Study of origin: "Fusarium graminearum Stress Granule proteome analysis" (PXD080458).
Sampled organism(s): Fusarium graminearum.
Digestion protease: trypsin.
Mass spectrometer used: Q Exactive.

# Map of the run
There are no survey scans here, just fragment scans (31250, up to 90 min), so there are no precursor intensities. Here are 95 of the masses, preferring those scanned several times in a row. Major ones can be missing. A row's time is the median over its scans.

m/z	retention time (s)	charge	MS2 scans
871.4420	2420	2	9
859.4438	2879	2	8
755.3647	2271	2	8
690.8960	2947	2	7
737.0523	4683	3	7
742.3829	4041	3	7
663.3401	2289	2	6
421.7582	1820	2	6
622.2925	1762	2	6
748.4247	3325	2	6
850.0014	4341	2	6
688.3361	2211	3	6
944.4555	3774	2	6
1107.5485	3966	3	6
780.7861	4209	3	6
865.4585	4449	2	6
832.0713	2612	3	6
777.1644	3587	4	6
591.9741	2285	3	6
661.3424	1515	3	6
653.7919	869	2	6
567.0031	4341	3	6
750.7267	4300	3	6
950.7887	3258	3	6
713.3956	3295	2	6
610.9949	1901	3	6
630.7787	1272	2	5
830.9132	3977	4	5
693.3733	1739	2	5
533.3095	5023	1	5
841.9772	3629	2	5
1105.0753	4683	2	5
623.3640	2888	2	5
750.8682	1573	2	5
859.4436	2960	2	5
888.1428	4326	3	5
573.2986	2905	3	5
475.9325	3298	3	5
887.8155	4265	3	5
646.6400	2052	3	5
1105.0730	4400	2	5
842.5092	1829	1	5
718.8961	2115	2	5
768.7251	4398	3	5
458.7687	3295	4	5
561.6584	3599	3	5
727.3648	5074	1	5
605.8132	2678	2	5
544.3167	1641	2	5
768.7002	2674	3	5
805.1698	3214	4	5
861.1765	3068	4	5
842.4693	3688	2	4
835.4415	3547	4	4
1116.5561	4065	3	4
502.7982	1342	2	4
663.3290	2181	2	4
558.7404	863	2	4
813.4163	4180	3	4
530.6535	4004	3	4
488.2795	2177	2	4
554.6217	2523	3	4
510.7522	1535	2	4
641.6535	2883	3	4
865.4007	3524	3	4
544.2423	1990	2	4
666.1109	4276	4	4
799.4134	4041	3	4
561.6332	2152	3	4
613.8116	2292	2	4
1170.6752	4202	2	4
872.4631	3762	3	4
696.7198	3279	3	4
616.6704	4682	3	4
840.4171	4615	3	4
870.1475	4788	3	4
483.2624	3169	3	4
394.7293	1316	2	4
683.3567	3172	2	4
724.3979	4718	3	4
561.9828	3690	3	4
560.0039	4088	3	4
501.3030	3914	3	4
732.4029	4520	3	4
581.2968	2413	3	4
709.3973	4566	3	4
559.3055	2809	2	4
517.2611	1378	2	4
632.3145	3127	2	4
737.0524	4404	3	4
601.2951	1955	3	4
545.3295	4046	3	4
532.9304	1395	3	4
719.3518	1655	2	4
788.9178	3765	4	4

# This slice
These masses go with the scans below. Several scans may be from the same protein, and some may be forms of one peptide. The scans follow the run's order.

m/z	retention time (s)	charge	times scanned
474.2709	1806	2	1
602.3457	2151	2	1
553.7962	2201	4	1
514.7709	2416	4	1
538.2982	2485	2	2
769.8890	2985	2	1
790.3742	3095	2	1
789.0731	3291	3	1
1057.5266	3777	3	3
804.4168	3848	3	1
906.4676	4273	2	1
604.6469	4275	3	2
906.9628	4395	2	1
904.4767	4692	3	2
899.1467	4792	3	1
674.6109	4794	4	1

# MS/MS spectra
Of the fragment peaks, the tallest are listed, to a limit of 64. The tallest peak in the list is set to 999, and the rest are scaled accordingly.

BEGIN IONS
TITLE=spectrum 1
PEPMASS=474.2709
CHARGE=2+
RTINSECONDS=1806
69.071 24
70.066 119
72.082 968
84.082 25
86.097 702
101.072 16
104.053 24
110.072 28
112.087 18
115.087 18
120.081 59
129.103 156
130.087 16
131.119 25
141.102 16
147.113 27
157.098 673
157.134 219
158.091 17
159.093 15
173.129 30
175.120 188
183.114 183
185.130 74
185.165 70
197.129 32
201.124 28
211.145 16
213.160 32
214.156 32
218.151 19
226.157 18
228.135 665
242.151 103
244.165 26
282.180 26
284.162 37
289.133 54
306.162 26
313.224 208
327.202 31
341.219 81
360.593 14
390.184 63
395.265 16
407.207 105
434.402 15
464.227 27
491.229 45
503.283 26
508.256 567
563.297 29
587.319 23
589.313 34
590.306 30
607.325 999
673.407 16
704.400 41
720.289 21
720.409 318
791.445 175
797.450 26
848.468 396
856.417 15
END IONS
Labelled peaks:
  175.120 y1
  306.162 y2
  407.207 y3
  508.256 y4
  607.325 y5
  720.409 y6
  791.445 y7
  848.468 y8
  157.098 b2
  228.135 b3
  341.219 b4
  158.091 y1-NH3
  289.133 y2-NH3
  390.184 y3-NH3
  491.229 y4-NH3
  589.313 y5-H2O
  129.103 a2
  313.224 a4
  157.134 internal AI-CO
  173.129 internal VT-CO
  183.114 internal VT-H2O
  185.130 internal AI
  185.165 internal IV-CO
  201.124 internal VT
  213.160 internal IV
  242.151 internal GAI
  72.082 immonium V
  86.097 immonium L/I
  104.053 immonium M
  112.087 immonium R-NH3
Possible identities:
1. VGAIVTTMR | 99%
Source protein: Elongation factor 2 (FUG_LOCUS187912, A0A2H3G3C5, Gibberella zeae)

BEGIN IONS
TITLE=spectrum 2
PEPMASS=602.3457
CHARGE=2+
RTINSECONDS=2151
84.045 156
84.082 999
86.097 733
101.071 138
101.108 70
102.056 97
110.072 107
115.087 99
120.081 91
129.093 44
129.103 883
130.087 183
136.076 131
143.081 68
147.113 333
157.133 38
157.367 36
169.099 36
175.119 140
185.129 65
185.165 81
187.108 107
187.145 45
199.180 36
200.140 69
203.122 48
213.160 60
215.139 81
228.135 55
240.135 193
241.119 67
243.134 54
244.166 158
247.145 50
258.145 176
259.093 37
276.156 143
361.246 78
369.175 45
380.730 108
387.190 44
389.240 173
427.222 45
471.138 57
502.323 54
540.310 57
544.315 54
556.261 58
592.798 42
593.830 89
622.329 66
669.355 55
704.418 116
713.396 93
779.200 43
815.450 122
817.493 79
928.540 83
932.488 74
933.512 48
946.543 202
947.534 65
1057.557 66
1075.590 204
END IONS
Labelled peaks:
  147.113 y1
  276.156 y2
  389.240 y3
  502.323 y4
  704.418 y6
  817.493 y7
  946.543 y8
  1075.590 y9
  258.145 b2
  387.190 b3
  815.450 b7
  928.540 b8
  129.103 y1-H2O
  130.087 y1-NH3
  240.135 b2-H2O
  241.119 b2-NH3
  369.175 b3-H2O
  101.108 a1
  593.830 prec-NH3^2
  84.045 immonium E-H2O
  84.082 immonium K-NH3
  86.097 immonium L/I
  102.056 immonium E
Possible identities:
1. KEEITTLLEK | 99%
Source protein: Elongation factor 2 (FUG_LOCUS187912, A0A2H3G3C5, Gibberella zeae)

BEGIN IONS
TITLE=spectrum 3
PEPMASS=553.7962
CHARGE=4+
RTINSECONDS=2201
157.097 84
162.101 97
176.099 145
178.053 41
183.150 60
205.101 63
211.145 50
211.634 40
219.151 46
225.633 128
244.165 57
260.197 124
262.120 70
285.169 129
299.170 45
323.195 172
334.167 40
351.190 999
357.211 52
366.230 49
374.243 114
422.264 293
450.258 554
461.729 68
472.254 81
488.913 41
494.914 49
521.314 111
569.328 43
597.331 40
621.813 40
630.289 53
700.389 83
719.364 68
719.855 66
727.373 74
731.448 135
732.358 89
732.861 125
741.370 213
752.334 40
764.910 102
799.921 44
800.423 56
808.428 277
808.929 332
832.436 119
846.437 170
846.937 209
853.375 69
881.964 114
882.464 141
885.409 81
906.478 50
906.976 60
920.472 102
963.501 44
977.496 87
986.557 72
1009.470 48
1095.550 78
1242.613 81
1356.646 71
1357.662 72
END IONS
Labelled peaks:
  260.197 y2
  374.243 y3
  521.314 y4
  731.448 y6
  366.230 y6^2
  986.557 y9
  700.389 y12^2
  764.910 y13^2
  808.428 y14^2
  881.964 y15^2
  351.190 b3
  176.099 b3^2
  450.258 b4
  225.633 b4^2
  597.331 b5
  299.170 b5^2
  741.370 b13^2
  846.437 b15^2
  357.211 y3-NH3
  799.921 y14-NH3^2
  334.167 b3-NH3
  732.358 b13-H2O^2
  732.861 b13-NH3^2
  323.195 a3
  422.264 a4
  183.150 internal PL-CO
  211.145 internal PL
  262.120 internal FN
  285.169 internal QR
  472.254 internal PLFN
  800.423 y14-NH3^2 iso1
  808.929 y14^2 iso1
  846.937 b15^2 iso1
  882.464 y15^2 iso1
Possible identities:
1. RGHVFSEEQRPGTPLFNIK | 99%
Source protein: Elongation factor 2 (FUG_LOCUS187912, A0A2H3G3C5, Gibberella zeae)

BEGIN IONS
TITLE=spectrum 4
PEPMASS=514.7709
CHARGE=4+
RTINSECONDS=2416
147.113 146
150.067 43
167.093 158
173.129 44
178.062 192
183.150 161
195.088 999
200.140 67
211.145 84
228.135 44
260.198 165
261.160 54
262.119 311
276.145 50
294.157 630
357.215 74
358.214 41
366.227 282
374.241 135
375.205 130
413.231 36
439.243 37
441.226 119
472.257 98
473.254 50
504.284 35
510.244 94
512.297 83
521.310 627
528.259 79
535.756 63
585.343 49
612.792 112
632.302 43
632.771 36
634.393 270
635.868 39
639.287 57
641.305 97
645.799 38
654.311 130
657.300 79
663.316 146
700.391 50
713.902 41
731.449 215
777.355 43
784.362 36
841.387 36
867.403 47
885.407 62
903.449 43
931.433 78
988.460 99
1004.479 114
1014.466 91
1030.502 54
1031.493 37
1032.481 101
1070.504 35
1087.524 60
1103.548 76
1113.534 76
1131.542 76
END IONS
Compared with scan 3, this peptide measures about 156.10 Da lighter. The peaks in common include that scan's y2, y3, y4, y6, y6^2 and y12^2. Moved by the same mass, divided by the ion's charge: that scan's b3 to 195.088 (b2 here), b4 to 294.157 (b3 here), b5 to 441.226 (b4 here), b13^2 to 663.316 (b12^2 here).
Labelled peaks:
  147.113 y1
  260.198 y2
  374.241 y3
  521.310 y4
  261.160 y4^2
  634.393 y5
  731.449 y6
  366.227 y6^2
  635.868 y11^2
  700.391 y12^2
  195.088 b2
  294.157 b3
  441.226 b4
  528.259 b5
  657.300 b6
  1070.504 b9
  535.756 b9^2
  612.792 b11^2
  663.316 b12^2
  357.215 y3-NH3
  504.284 y4-NH3
  276.145 b3-H2O
  510.244 b5-H2O
  639.287 b6-H2O
  654.311 b12-H2O^2
  167.093 a2
  413.231 a4
  183.150 internal PL-CO
  200.140 internal NI-CO
  211.145 internal PL
  228.135 internal NI
  262.119 internal FN
  358.214 internal PLF
  375.205 internal LFN
  439.243 internal QRPG
  472.257 internal PLFN
  585.343 internal PLFNI
Possible identities:
1. GHVFSEEQRPGTPLFNIK | 99%
Source protein: Elongation factor 2 (FUG_LOCUS187912, A0A2H3G3C5, Gibberella zeae)

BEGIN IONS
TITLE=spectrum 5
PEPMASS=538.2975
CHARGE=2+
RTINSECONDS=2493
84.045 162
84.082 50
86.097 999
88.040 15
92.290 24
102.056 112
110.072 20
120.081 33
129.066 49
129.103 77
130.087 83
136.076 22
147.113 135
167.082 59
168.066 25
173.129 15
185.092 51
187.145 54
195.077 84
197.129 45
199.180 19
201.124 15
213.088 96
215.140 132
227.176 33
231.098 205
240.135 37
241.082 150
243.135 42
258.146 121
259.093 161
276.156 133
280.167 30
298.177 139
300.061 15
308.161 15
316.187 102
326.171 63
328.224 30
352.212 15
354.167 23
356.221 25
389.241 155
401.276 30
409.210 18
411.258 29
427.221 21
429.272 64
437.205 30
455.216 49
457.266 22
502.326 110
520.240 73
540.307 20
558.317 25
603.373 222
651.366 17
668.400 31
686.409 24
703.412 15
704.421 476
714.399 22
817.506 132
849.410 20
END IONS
Relative to scan 2, this peptide measures about 128.10 Da lighter. Recurring here: scan 2's y1, y2, y3, y4, y6 and y7. Moved by the same mass: scan 2's b3 to 259.093 (b2 here).
Labelled peaks:
  147.113 y1
  276.156 y2
  389.241 y3
  502.326 y4
  603.373 y5
  704.421 y6
  817.506 y7
  259.093 b2
  129.103 y1-H2O
  130.087 y1-NH3
  258.146 y2-H2O
  686.409 y6-H2O
  241.082 b2-H2O
  354.167 b3-H2O
  455.216 b4-H2O
  102.056 a1
  231.098 a2
  187.145 internal IT-CO
  197.129 internal IT-H2O
  199.180 internal LL-CO
  215.140 internal IT
  227.176 internal LL
  243.135 internal EI
  298.177 internal ITT-H2O
  316.187 internal ITT
  328.224 internal TLL
  356.221 internal LLE
  429.272 internal ITTL
  457.266 internal TLLE
  84.045 immonium E-H2O
  84.082 immonium K-NH3
  86.097 immonium L/I
Possible identities:
1. EEITTLLEK | 99%
Source protein: Elongation factor 2 (FUG_LOCUS187912, A0A2H3G3C5, Gibberella zeae)

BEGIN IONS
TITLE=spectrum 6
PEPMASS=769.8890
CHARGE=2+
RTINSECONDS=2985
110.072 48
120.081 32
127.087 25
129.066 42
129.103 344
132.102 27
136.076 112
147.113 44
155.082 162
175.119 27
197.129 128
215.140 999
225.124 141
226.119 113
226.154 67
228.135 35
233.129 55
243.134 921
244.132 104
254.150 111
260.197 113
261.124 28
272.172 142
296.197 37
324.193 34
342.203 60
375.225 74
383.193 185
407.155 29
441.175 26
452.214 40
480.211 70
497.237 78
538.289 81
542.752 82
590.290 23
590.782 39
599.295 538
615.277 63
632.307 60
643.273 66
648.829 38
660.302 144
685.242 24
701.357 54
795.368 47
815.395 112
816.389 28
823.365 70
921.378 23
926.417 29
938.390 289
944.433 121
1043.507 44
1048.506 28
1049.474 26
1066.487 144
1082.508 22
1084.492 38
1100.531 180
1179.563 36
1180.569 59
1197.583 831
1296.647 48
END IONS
Labelled peaks:
  132.102 y1
  260.197 y2
  375.225 y3
  538.289 y4
  701.357 y5
  815.395 y6
  944.433 y7
  1043.507 y8
  1100.531 y9
  1197.583 y10
  599.295 y10^2
  1296.647 y11
  648.829 y11^2
  243.134 b2
  342.203 b3
  1082.508 y9-H2O
  1179.563 y10-H2O
  590.290 y10-H2O^2
  590.782 y10-NH3^2
  225.124 b2-H2O
  324.193 b3-H2O
  215.140 a2
  127.087 internal PG-CO
  155.082 internal PG
  197.129 internal VP
  244.132 internal DK
  254.150 internal VPG
  383.193 internal PGVE
  407.155 internal ENY
  441.175 internal NYY
  497.237 internal PGVEN
  660.302 internal PGVENY
  136.076 immonium Y
Possible identities:
1. EIVPGVENYYDKL | 99%
Source protein: Elongation factor 2 (FUG_LOCUS187912, A0A2H3G3C5, Gibberella zeae)

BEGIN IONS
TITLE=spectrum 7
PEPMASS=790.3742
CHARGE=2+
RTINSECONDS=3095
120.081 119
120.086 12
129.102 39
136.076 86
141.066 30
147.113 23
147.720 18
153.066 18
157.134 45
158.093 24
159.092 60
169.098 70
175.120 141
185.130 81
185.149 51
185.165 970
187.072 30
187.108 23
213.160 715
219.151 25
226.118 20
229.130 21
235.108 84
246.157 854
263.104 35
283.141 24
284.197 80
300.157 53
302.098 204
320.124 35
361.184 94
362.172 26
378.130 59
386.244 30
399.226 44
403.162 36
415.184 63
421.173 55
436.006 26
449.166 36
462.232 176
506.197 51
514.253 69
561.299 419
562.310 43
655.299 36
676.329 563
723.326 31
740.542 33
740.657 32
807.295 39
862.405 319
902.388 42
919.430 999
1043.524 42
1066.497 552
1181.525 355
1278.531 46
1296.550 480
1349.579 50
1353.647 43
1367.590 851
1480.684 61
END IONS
Labelled peaks:
  175.120 y1
  246.157 y2
  361.184 y3
  462.232 y4
  561.299 y5
  676.329 y6
  862.405 y7
  919.430 y8
  1066.497 y9
  1181.525 y10
  1296.550 y11
  1367.590 y12
  1480.684 y13
  213.160 b2
  284.197 b3
  399.226 b4
  514.253 b5
  158.093 y1-NH3
  229.130 y2-NH3
  1278.531 y11-H2O
  1349.579 y12-H2O
  185.165 a2
  157.134 internal LA-CO
  185.130 internal LA
  187.072 internal AD
  235.108 internal DF-CO
  263.104 internal DF
  300.157 internal LAD
  302.098 internal ADD
  320.124 internal DFG
  378.130 internal DDF
  415.184 internal LADD
  449.166 internal ADDF
  120.081 immonium F
  159.092 immonium W
Possible identities:
1. VLADDFGWDVTDAR | 99%
Source protein: Elongation factor 2 (FUG_LOCUS187912, A0A2H3G3C5, Gibberella zeae)

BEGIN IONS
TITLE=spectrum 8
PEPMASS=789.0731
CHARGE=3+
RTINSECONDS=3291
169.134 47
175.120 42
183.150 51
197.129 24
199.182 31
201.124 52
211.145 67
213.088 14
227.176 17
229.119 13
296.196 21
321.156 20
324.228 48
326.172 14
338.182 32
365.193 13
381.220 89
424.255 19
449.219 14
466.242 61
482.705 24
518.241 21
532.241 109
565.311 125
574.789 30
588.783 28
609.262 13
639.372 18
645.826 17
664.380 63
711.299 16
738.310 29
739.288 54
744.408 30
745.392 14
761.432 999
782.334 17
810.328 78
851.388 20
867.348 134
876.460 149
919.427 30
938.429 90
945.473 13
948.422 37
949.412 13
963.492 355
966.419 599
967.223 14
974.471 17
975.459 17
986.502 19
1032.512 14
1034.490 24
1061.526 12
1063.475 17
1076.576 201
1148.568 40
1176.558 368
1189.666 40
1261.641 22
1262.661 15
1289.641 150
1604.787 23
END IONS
Labelled peaks:
  175.120 y1
  338.182 y2
  466.242 y3
  565.311 y4
  664.380 y5
  761.432 y6
  381.220 y6^2
  876.460 y7
  963.492 y8
  1076.576 y9
  1189.666 y10
  229.119 b2
  739.288 b6
  810.328 b7
  867.348 b8
  966.419 b9
  1063.475 b10
  532.241 b10^2
  1176.558 b11
  588.783 b11^2
  1289.641 b12
  1604.787 b15
  321.156 y2-NH3
  449.219 y3-NH3
  744.408 y6-NH3
  945.473 y8-H2O
  201.124 a2
  711.299 a6
  782.334 a7
  938.429 a9
  1148.568 a11
  1261.641 a12
  169.134 internal VP-CO
  183.150 internal PL-CO
  197.129 internal VP
  199.182 internal LI-CO
  211.145 internal PL
  213.088 internal DP
  227.176 internal LI
  296.196 internal PVV
  324.228 internal PLI
  365.193 internal HAGV
  424.255 internal PVVQ
  639.372 internal PLIISD
Possible identities:
1. DLEEDHAGVPLIISDPVVQYR | 99%
Source protein: Elongation factor 2 (FUG_LOCUS187912, A0A2H3G3C5, Gibberella zeae)

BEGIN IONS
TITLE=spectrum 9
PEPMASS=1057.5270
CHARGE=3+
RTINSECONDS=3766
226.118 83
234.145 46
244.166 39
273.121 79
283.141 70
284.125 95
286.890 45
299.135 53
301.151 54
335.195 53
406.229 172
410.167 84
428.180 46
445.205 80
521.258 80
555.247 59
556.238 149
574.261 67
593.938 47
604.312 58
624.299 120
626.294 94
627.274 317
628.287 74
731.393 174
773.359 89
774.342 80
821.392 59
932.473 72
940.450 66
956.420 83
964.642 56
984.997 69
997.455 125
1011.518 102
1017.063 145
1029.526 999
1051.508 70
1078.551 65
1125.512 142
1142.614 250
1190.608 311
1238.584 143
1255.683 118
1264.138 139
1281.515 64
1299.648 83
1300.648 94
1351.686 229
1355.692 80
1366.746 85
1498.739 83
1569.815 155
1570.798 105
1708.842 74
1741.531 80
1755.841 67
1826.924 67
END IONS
Labelled peaks:
  234.145 y2
  335.195 y3
  406.229 y4
  521.258 y5
  731.393 y7
  932.473 y10
  1029.526 y11
  1142.614 y12
  1255.683 y13
  1569.815 y15
  984.997 y18^2
  1190.608 y22^2
  1264.138 y23^2
  1299.648 y24^2
  301.151 b3
  445.205 b5
  1011.518 y11-H2O
  1366.746 y14-NH3
  283.141 b3-H2O
  284.125 b3-NH3
  428.180 b5-NH3
  555.247 b6-H2O
  556.238 b6-NH3
  626.294 b7-H2O
  627.274 b7-NH3
  773.359 b8-H2O
  774.342 b8-NH3
  1051.508 prec-H2O^3
  226.118 internal PQ
  273.121 internal SGQ
  299.135 internal PGGS
Possible identities:
1. QATSGQAFPQSVFDHWQILPGGSPLDATSK | 99%
Source protein: Elongation factor 2 (FUG_LOCUS187912, A0A2H3G3C5, Gibberella zeae)

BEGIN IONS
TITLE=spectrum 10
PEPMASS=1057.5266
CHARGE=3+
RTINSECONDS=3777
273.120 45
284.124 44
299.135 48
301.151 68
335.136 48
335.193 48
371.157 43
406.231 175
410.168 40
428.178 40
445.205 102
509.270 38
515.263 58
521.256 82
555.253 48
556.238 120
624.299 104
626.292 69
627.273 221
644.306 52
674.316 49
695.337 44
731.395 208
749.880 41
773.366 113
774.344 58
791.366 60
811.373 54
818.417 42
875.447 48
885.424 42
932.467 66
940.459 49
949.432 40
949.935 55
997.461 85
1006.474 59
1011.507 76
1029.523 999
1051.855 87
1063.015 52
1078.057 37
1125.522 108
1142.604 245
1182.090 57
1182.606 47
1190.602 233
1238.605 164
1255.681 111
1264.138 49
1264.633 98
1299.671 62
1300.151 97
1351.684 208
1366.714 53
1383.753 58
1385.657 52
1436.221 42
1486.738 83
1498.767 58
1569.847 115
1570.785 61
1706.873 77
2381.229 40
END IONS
Same precursor as scan 9 and at about the same time. Shared peaks include scan 9's y10, y11, y12, y13, y15, y22^2, y23^2 and y24^2.
Labelled peaks:
  335.193 y3
  406.231 y4
  521.256 y5
  731.395 y7
  818.417 y8
  875.447 y9
  932.467 y10
  1029.523 y11
  515.263 y11^2
  1142.604 y12
  1255.681 y13
  1383.753 y14
  1569.847 y15
  1706.873 y16
  1078.057 y20^2
  1190.602 y22^2
  1264.138 y23^2
  1299.671 y24^2
  301.151 b3
  445.205 b5
  644.306 b7
  791.366 b8
  1011.507 y11-H2O
  1366.714 y14-NH3
  1182.090 y22-NH3^2
  284.124 b3-NH3
  371.157 b4-NH3
  428.178 b5-NH3
  555.253 b6-H2O
  556.238 b6-NH3
  626.292 b7-H2O
  627.273 b7-NH3
  773.366 b8-H2O
  774.344 b8-NH3
  949.432 b17-H2O^2
  949.935 b17-NH3^2
  1006.474 b18-NH3^2
  1063.015 b19-NH3^2
  1051.855 prec-NH3^3
  273.120 internal SGQ
  299.135 internal PGGS
  509.270 internal PGGSPL
  674.316 internal PQSVFD
  1264.633 y23^2 iso1
Possible identities:
1. QATSGQAFPQSVFDHWQILPGGSPLDATSK | 99%
Source protein: Elongation factor 2 (FUG_LOCUS187912, A0A2H3G3C5, Gibberella zeae)

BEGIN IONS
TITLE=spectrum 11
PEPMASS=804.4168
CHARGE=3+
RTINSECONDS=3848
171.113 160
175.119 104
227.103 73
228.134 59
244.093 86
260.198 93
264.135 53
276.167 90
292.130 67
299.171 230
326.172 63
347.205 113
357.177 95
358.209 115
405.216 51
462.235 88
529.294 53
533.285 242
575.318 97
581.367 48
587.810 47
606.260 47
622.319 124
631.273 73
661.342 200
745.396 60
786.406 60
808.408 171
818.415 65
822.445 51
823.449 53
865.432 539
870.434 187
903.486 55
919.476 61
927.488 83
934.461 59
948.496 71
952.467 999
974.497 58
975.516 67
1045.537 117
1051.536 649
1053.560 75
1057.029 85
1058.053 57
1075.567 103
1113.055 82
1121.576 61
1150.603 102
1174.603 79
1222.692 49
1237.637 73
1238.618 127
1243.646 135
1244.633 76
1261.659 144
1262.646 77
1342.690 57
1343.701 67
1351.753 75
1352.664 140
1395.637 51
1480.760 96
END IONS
Labelled peaks:
  175.119 y1
  276.167 y2
  347.205 y3
  533.285 y4
  661.342 y5
  808.408 y6
  865.432 y7
  952.467 y8
  1051.536 y9
  1150.603 y10
  1237.637 y11
  1352.664 y12
  1480.760 y13
  975.516 y17^2
  171.113 b2
  299.171 b3
  462.235 b4
  575.318 b5
  818.415 b7
  1174.603 b10
  587.810 b10^2
  1261.659 b11
  934.461 y8-H2O
  1243.646 b11-H2O
  1244.633 b11-NH3
  622.319 b11-H2O^2
  1342.690 b12-H2O
  1343.701 b12-NH3
  228.134 internal VQ
  244.093 internal NE
  264.135 internal QY-CO
  292.130 internal QY
  357.177 internal LNE
  405.216 internal QYL
Possible identities:
1. AVQYLNEIKDSVVSGFQWATR | 99%
Source protein: Elongation factor 2 (FUG_LOCUS187912, A0A2H3G3C5, Gibberella zeae)

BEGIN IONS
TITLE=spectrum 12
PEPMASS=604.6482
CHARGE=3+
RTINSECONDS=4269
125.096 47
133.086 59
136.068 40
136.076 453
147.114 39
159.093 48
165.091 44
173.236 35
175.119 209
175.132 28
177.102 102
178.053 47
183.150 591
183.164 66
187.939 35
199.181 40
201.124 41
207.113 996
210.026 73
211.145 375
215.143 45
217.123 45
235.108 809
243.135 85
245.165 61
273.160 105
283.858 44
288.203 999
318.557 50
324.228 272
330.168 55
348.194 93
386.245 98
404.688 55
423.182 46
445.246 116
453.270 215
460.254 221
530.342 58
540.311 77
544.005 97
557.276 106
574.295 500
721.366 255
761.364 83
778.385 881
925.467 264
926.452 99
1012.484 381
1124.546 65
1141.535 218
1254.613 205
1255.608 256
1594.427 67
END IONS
Labelled peaks:
  175.119 y1
  288.203 y2
  460.254 y4
  574.295 y5
  721.366 y6
  778.385 y7
  1012.484 y9
  1141.535 y10
  1254.613 y11
  235.108 b2
  348.194 b3
  445.246 b4
  761.364 y7-NH3
  207.113 a2
  183.150 internal LP-CO
  211.145 internal LP
  243.135 internal LE
  324.228 internal LPI
  330.168 internal LES
  453.270 internal PILE
  136.076 immonium Y
  1255.608 y11 iso1
Possible identities:
1. AYLPILESFGFNGDLR | 99%
Source protein: Elongation factor 2 (FUG_LOCUS187912, A0A2H3G3C5, Gibberella zeae)

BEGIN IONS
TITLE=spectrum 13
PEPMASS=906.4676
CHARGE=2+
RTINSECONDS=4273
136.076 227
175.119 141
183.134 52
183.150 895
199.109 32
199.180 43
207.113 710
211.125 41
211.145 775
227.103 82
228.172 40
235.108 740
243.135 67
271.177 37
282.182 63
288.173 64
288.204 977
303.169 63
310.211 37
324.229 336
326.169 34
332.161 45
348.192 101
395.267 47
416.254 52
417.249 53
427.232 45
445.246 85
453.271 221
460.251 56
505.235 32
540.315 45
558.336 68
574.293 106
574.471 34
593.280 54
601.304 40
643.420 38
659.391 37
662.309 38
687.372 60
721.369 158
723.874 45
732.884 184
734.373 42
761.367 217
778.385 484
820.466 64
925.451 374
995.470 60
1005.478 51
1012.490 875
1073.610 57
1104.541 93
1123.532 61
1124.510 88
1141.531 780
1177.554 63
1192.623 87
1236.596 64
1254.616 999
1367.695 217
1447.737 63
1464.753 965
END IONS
Same neutral mass as scan 12, in a different charge state and at about the same time. The peaks in common include that scan's y2, y4, y5, y6, y7, y9, y10 and y11.
Labelled peaks:
  175.119 y1
  288.204 y2
  460.251 y4
  574.293 y5
  721.369 y6
  778.385 y7
  925.451 y8
  1012.490 y9
  1141.531 y10
  1254.616 y11
  1367.695 y12
  1464.753 y13
  732.884 y13^2
  235.108 b2
  348.192 b3
  445.246 b4
  558.336 b5
  271.177 y2-NH3
  995.470 y9-NH3
  1124.510 y10-NH3
  1236.596 y11-H2O
  1447.737 y13-NH3
  723.874 y13-H2O^2
  427.232 b4-H2O
  540.315 b5-H2O
  207.113 a2
  417.249 a4
  183.150 internal LP-CO
  211.145 internal LP
  243.135 internal LE
  324.229 internal LPI
  453.271 internal PILE
  687.372 internal PILESF
  136.076 immonium Y
Possible identities:
1. AYLPILESFGFNGDLR | 99%
Source protein: Elongation factor 2 (FUG_LOCUS187912, A0A2H3G3C5, Gibberella zeae)

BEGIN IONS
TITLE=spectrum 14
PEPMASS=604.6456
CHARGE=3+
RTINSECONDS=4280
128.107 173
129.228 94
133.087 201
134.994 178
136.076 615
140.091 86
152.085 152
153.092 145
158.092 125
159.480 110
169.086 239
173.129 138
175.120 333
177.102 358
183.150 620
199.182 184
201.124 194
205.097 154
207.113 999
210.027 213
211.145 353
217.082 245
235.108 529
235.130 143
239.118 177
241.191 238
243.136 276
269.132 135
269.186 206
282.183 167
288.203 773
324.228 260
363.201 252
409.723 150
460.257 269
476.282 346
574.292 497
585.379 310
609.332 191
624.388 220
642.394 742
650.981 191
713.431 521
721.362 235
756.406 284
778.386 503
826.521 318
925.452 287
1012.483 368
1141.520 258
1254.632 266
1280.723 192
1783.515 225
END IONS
The same neutral mass as scan 13, at another charge and at about the same time. The peaks in common include that scan's y2, y4, y5, y6, y7, y8, y9 and y10.
Labelled peaks:
  175.120 y1
  288.203 y2
  460.257 y4
  574.292 y5
  721.362 y6
  778.386 y7
  925.452 y8
  1012.483 y9
  1141.520 y10
  235.108 b2
  158.092 y1-NH3
  207.113 a2
  324.228 internal LPI
  136.076 immonium Y
Possible identities:
1. AYLPILESFGFNGDLR | 90%
Source protein: Elongation factor 2 (FUG_LOCUS187912, A0A2H3G3C5, Gibberella zeae)

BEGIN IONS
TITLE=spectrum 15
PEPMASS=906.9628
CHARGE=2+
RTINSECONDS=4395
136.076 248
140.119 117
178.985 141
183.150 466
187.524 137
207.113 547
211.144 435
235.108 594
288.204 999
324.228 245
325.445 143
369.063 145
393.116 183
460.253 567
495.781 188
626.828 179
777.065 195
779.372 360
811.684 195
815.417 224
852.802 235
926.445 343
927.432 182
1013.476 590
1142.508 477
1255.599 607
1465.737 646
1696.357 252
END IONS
Against scan 12, the neutral mass is about 0.99 Da heavier. Recurring here: scan 12's b2, y2 and y4. Shifted by that mass: that scan's y7 to 779.372, y9 to 1013.476, y10 to 1142.508, y11 to 1255.599.
Labelled peaks:
  288.204 y2
  460.253 y4
  779.372 y7
  926.445 y8
  1013.476 y9
  1142.508 y10
  1255.599 y11
  1465.737 y13
  235.108 b2
  207.113 a2
  183.150 internal LP-CO
  211.144 internal LP
  324.228 internal LPI
  136.076 immonium Y
Possible identities:
1. AYLPILESFGFN[Deamidated]GDLR | 98%
Source protein: Elongation factor 2 (FUG_LOCUS187912, A0A2H3G3C5, Gibberella zeae)

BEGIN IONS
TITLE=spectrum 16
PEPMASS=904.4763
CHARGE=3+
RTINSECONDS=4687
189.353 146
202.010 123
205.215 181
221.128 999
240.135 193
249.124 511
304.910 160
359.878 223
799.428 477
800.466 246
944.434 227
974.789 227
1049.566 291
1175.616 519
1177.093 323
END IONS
Labelled peaks:
  799.428 y8
  1049.566 y10
  1175.616 y22^2
  249.124 b2
  221.128 a2
  240.135 internal PAA
Possible identities:
1. TFLPAADSLLEMM[Oxidation]ILHLPSPATAQK | 30%
2. TFLPAADSLLEM[Oxidation]MILHLPSPATAQK | 30%
The peaks do not settle the modification site.
Source protein: Elongation factor 2 (FUG_LOCUS187912, A0A2H3G3C5, Gibberella zeae), if the peptide is right

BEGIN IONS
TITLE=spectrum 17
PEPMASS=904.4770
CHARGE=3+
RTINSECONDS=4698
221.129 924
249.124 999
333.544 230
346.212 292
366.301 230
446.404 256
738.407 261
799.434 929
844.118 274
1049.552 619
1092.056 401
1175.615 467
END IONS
Labelled peaks:
  346.212 y3
  799.434 y8
  1175.615 y22^2
  249.124 b2
  221.129 a2
Possible identities:
1. TFLPAADSLLEMM[Oxidation]ILHLPSPATAQK | 30%
2. TFLPAADSLLEM[Oxidation]MILHLPSPATAQK | 30%
The peaks do not settle the modification site.
Source protein: Elongation factor 2 (FUG_LOCUS187912, A0A2H3G3C5, Gibberella zeae), if the peptide is right

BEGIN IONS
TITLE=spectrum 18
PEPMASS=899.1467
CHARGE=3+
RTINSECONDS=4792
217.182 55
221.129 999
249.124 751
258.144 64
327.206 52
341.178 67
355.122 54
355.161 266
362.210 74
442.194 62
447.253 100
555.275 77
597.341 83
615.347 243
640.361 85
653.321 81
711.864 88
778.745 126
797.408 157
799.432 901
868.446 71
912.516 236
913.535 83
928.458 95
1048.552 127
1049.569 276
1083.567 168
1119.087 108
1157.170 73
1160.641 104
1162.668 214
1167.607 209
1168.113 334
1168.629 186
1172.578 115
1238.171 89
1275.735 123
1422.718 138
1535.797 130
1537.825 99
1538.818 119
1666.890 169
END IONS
Labelled peaks:
  447.253 y4
  615.347 y6
  799.432 y8
  912.516 y9
  1049.569 y10
  1162.668 y11
  1275.735 y12
  1537.825 y14
  1666.890 y15
  1083.567 y20^2
  1119.087 y21^2
  1167.607 y22^2
  778.745 y22^3
  249.124 b2
  362.210 b3
  258.144 y2-NH3
  597.341 y6-H2O
  221.129 a2
  355.161 internal PAAD
  442.194 internal PAADS
  555.275 internal PAADSL
  1168.113 y22^2 iso1
  1538.818 y14 iso1
Possible identities:
1. TFLPAADSLLEMMILHLPSPATAQK | 99%
Source protein: Elongation factor 2 (FUG_LOCUS187912, A0A2H3G3C5, Gibberella zeae)

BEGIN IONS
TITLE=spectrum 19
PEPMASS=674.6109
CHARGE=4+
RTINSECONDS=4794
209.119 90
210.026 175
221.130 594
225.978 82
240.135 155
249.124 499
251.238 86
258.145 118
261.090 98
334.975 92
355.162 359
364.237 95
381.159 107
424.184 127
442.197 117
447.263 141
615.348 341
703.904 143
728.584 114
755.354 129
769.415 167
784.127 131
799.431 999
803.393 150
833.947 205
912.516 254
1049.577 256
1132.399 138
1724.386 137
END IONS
The same neutral mass as scan 18, at another charge and at about the same time. Recurring here: that scan's b2, y4, y6, y8, y9 and y10.
Labelled peaks:
  447.263 y4
  615.348 y6
  799.431 y8
  912.516 y9
  1049.577 y10
  703.904 y13^2
  769.415 y14^2
  833.947 y15^2
  249.124 b2
  803.393 b8
  258.145 y2-NH3
  221.130 a2
  240.135 internal PAA
  261.090 internal EM
  355.162 internal PAAD
  364.237 internal ILH
  442.197 internal PAADS
Possible identities:
1. TFLPAADSLLEMMILHLPSPATAQK | 90%
Source protein: Elongation factor 2 (FUG_LOCUS187912, A0A2H3G3C5, Gibberella zeae)

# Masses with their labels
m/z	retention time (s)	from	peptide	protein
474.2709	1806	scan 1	VGAIVTTMR	Elongation factor 2 (A0A2H3G3C5)
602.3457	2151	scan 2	KEEITTLLEK	Elongation factor 2 (A0A2H3G3C5)
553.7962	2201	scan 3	RGHVFSEEQRPGTPLFNIK	Elongation factor 2 (A0A2H3G3C5)
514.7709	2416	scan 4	GHVFSEEQRPGTPLFNIK	Elongation factor 2 (A0A2H3G3C5)
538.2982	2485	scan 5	EEITTLLEK	Elongation factor 2 (A0A2H3G3C5)
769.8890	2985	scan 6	EIVPGVENYYDKL	Elongation factor 2 (A0A2H3G3C5)
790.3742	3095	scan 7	VLADDFGWDVTDAR	Elongation factor 2 (A0A2H3G3C5)
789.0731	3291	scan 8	DLEEDHAGVPLIISDPVVQYR	Elongation factor 2 (A0A2H3G3C5)
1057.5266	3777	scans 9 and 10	QATSGQAFPQSVFDHWQILPGGSPLDATSK	Elongation factor 2 (A0A2H3G3C5)
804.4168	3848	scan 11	AVQYLNEIKDSVVSGFQWATR	Elongation factor 2 (A0A2H3G3C5)
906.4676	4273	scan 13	AYLPILESFGFNGDLR	Elongation factor 2 (A0A2H3G3C5)
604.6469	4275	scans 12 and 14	AYLPILESFGFNGDLR	Elongation factor 2 (A0A2H3G3C5)
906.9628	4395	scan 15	AYLPILESFGFN[Deamidated]GDLR	Elongation factor 2 (A0A2H3G3C5)
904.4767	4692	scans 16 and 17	TFLPAADSLLEMM[Oxidation]ILHLPSPATAQK (only a guess)	Elongation factor 2 (A0A2H3G3C5), if the peptide is right
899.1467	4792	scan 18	TFLPAADSLLEMMILHLPSPATAQK	Elongation factor 2 (A0A2H3G3C5)
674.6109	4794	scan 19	TFLPAADSLLEMMILHLPSPATAQK	Elongation factor 2 (A0A2H3G3C5)

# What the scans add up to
- Scans 1, 2, 3, 4, 5, 6, 7, 8, 9, 10, 11, 12, 13, 14, 15, 18 and 19: 12 peptides of Elongation factor 2 (FUG_LOCUS187912, A0A2H3G3C5, Gibberella zeae). These scans cover residues 294-303, 327-351, 545-565, 619-632, 653-673, 752-825 and 832-844 of its 844 residues. Scans 16 and 17 may belong here too.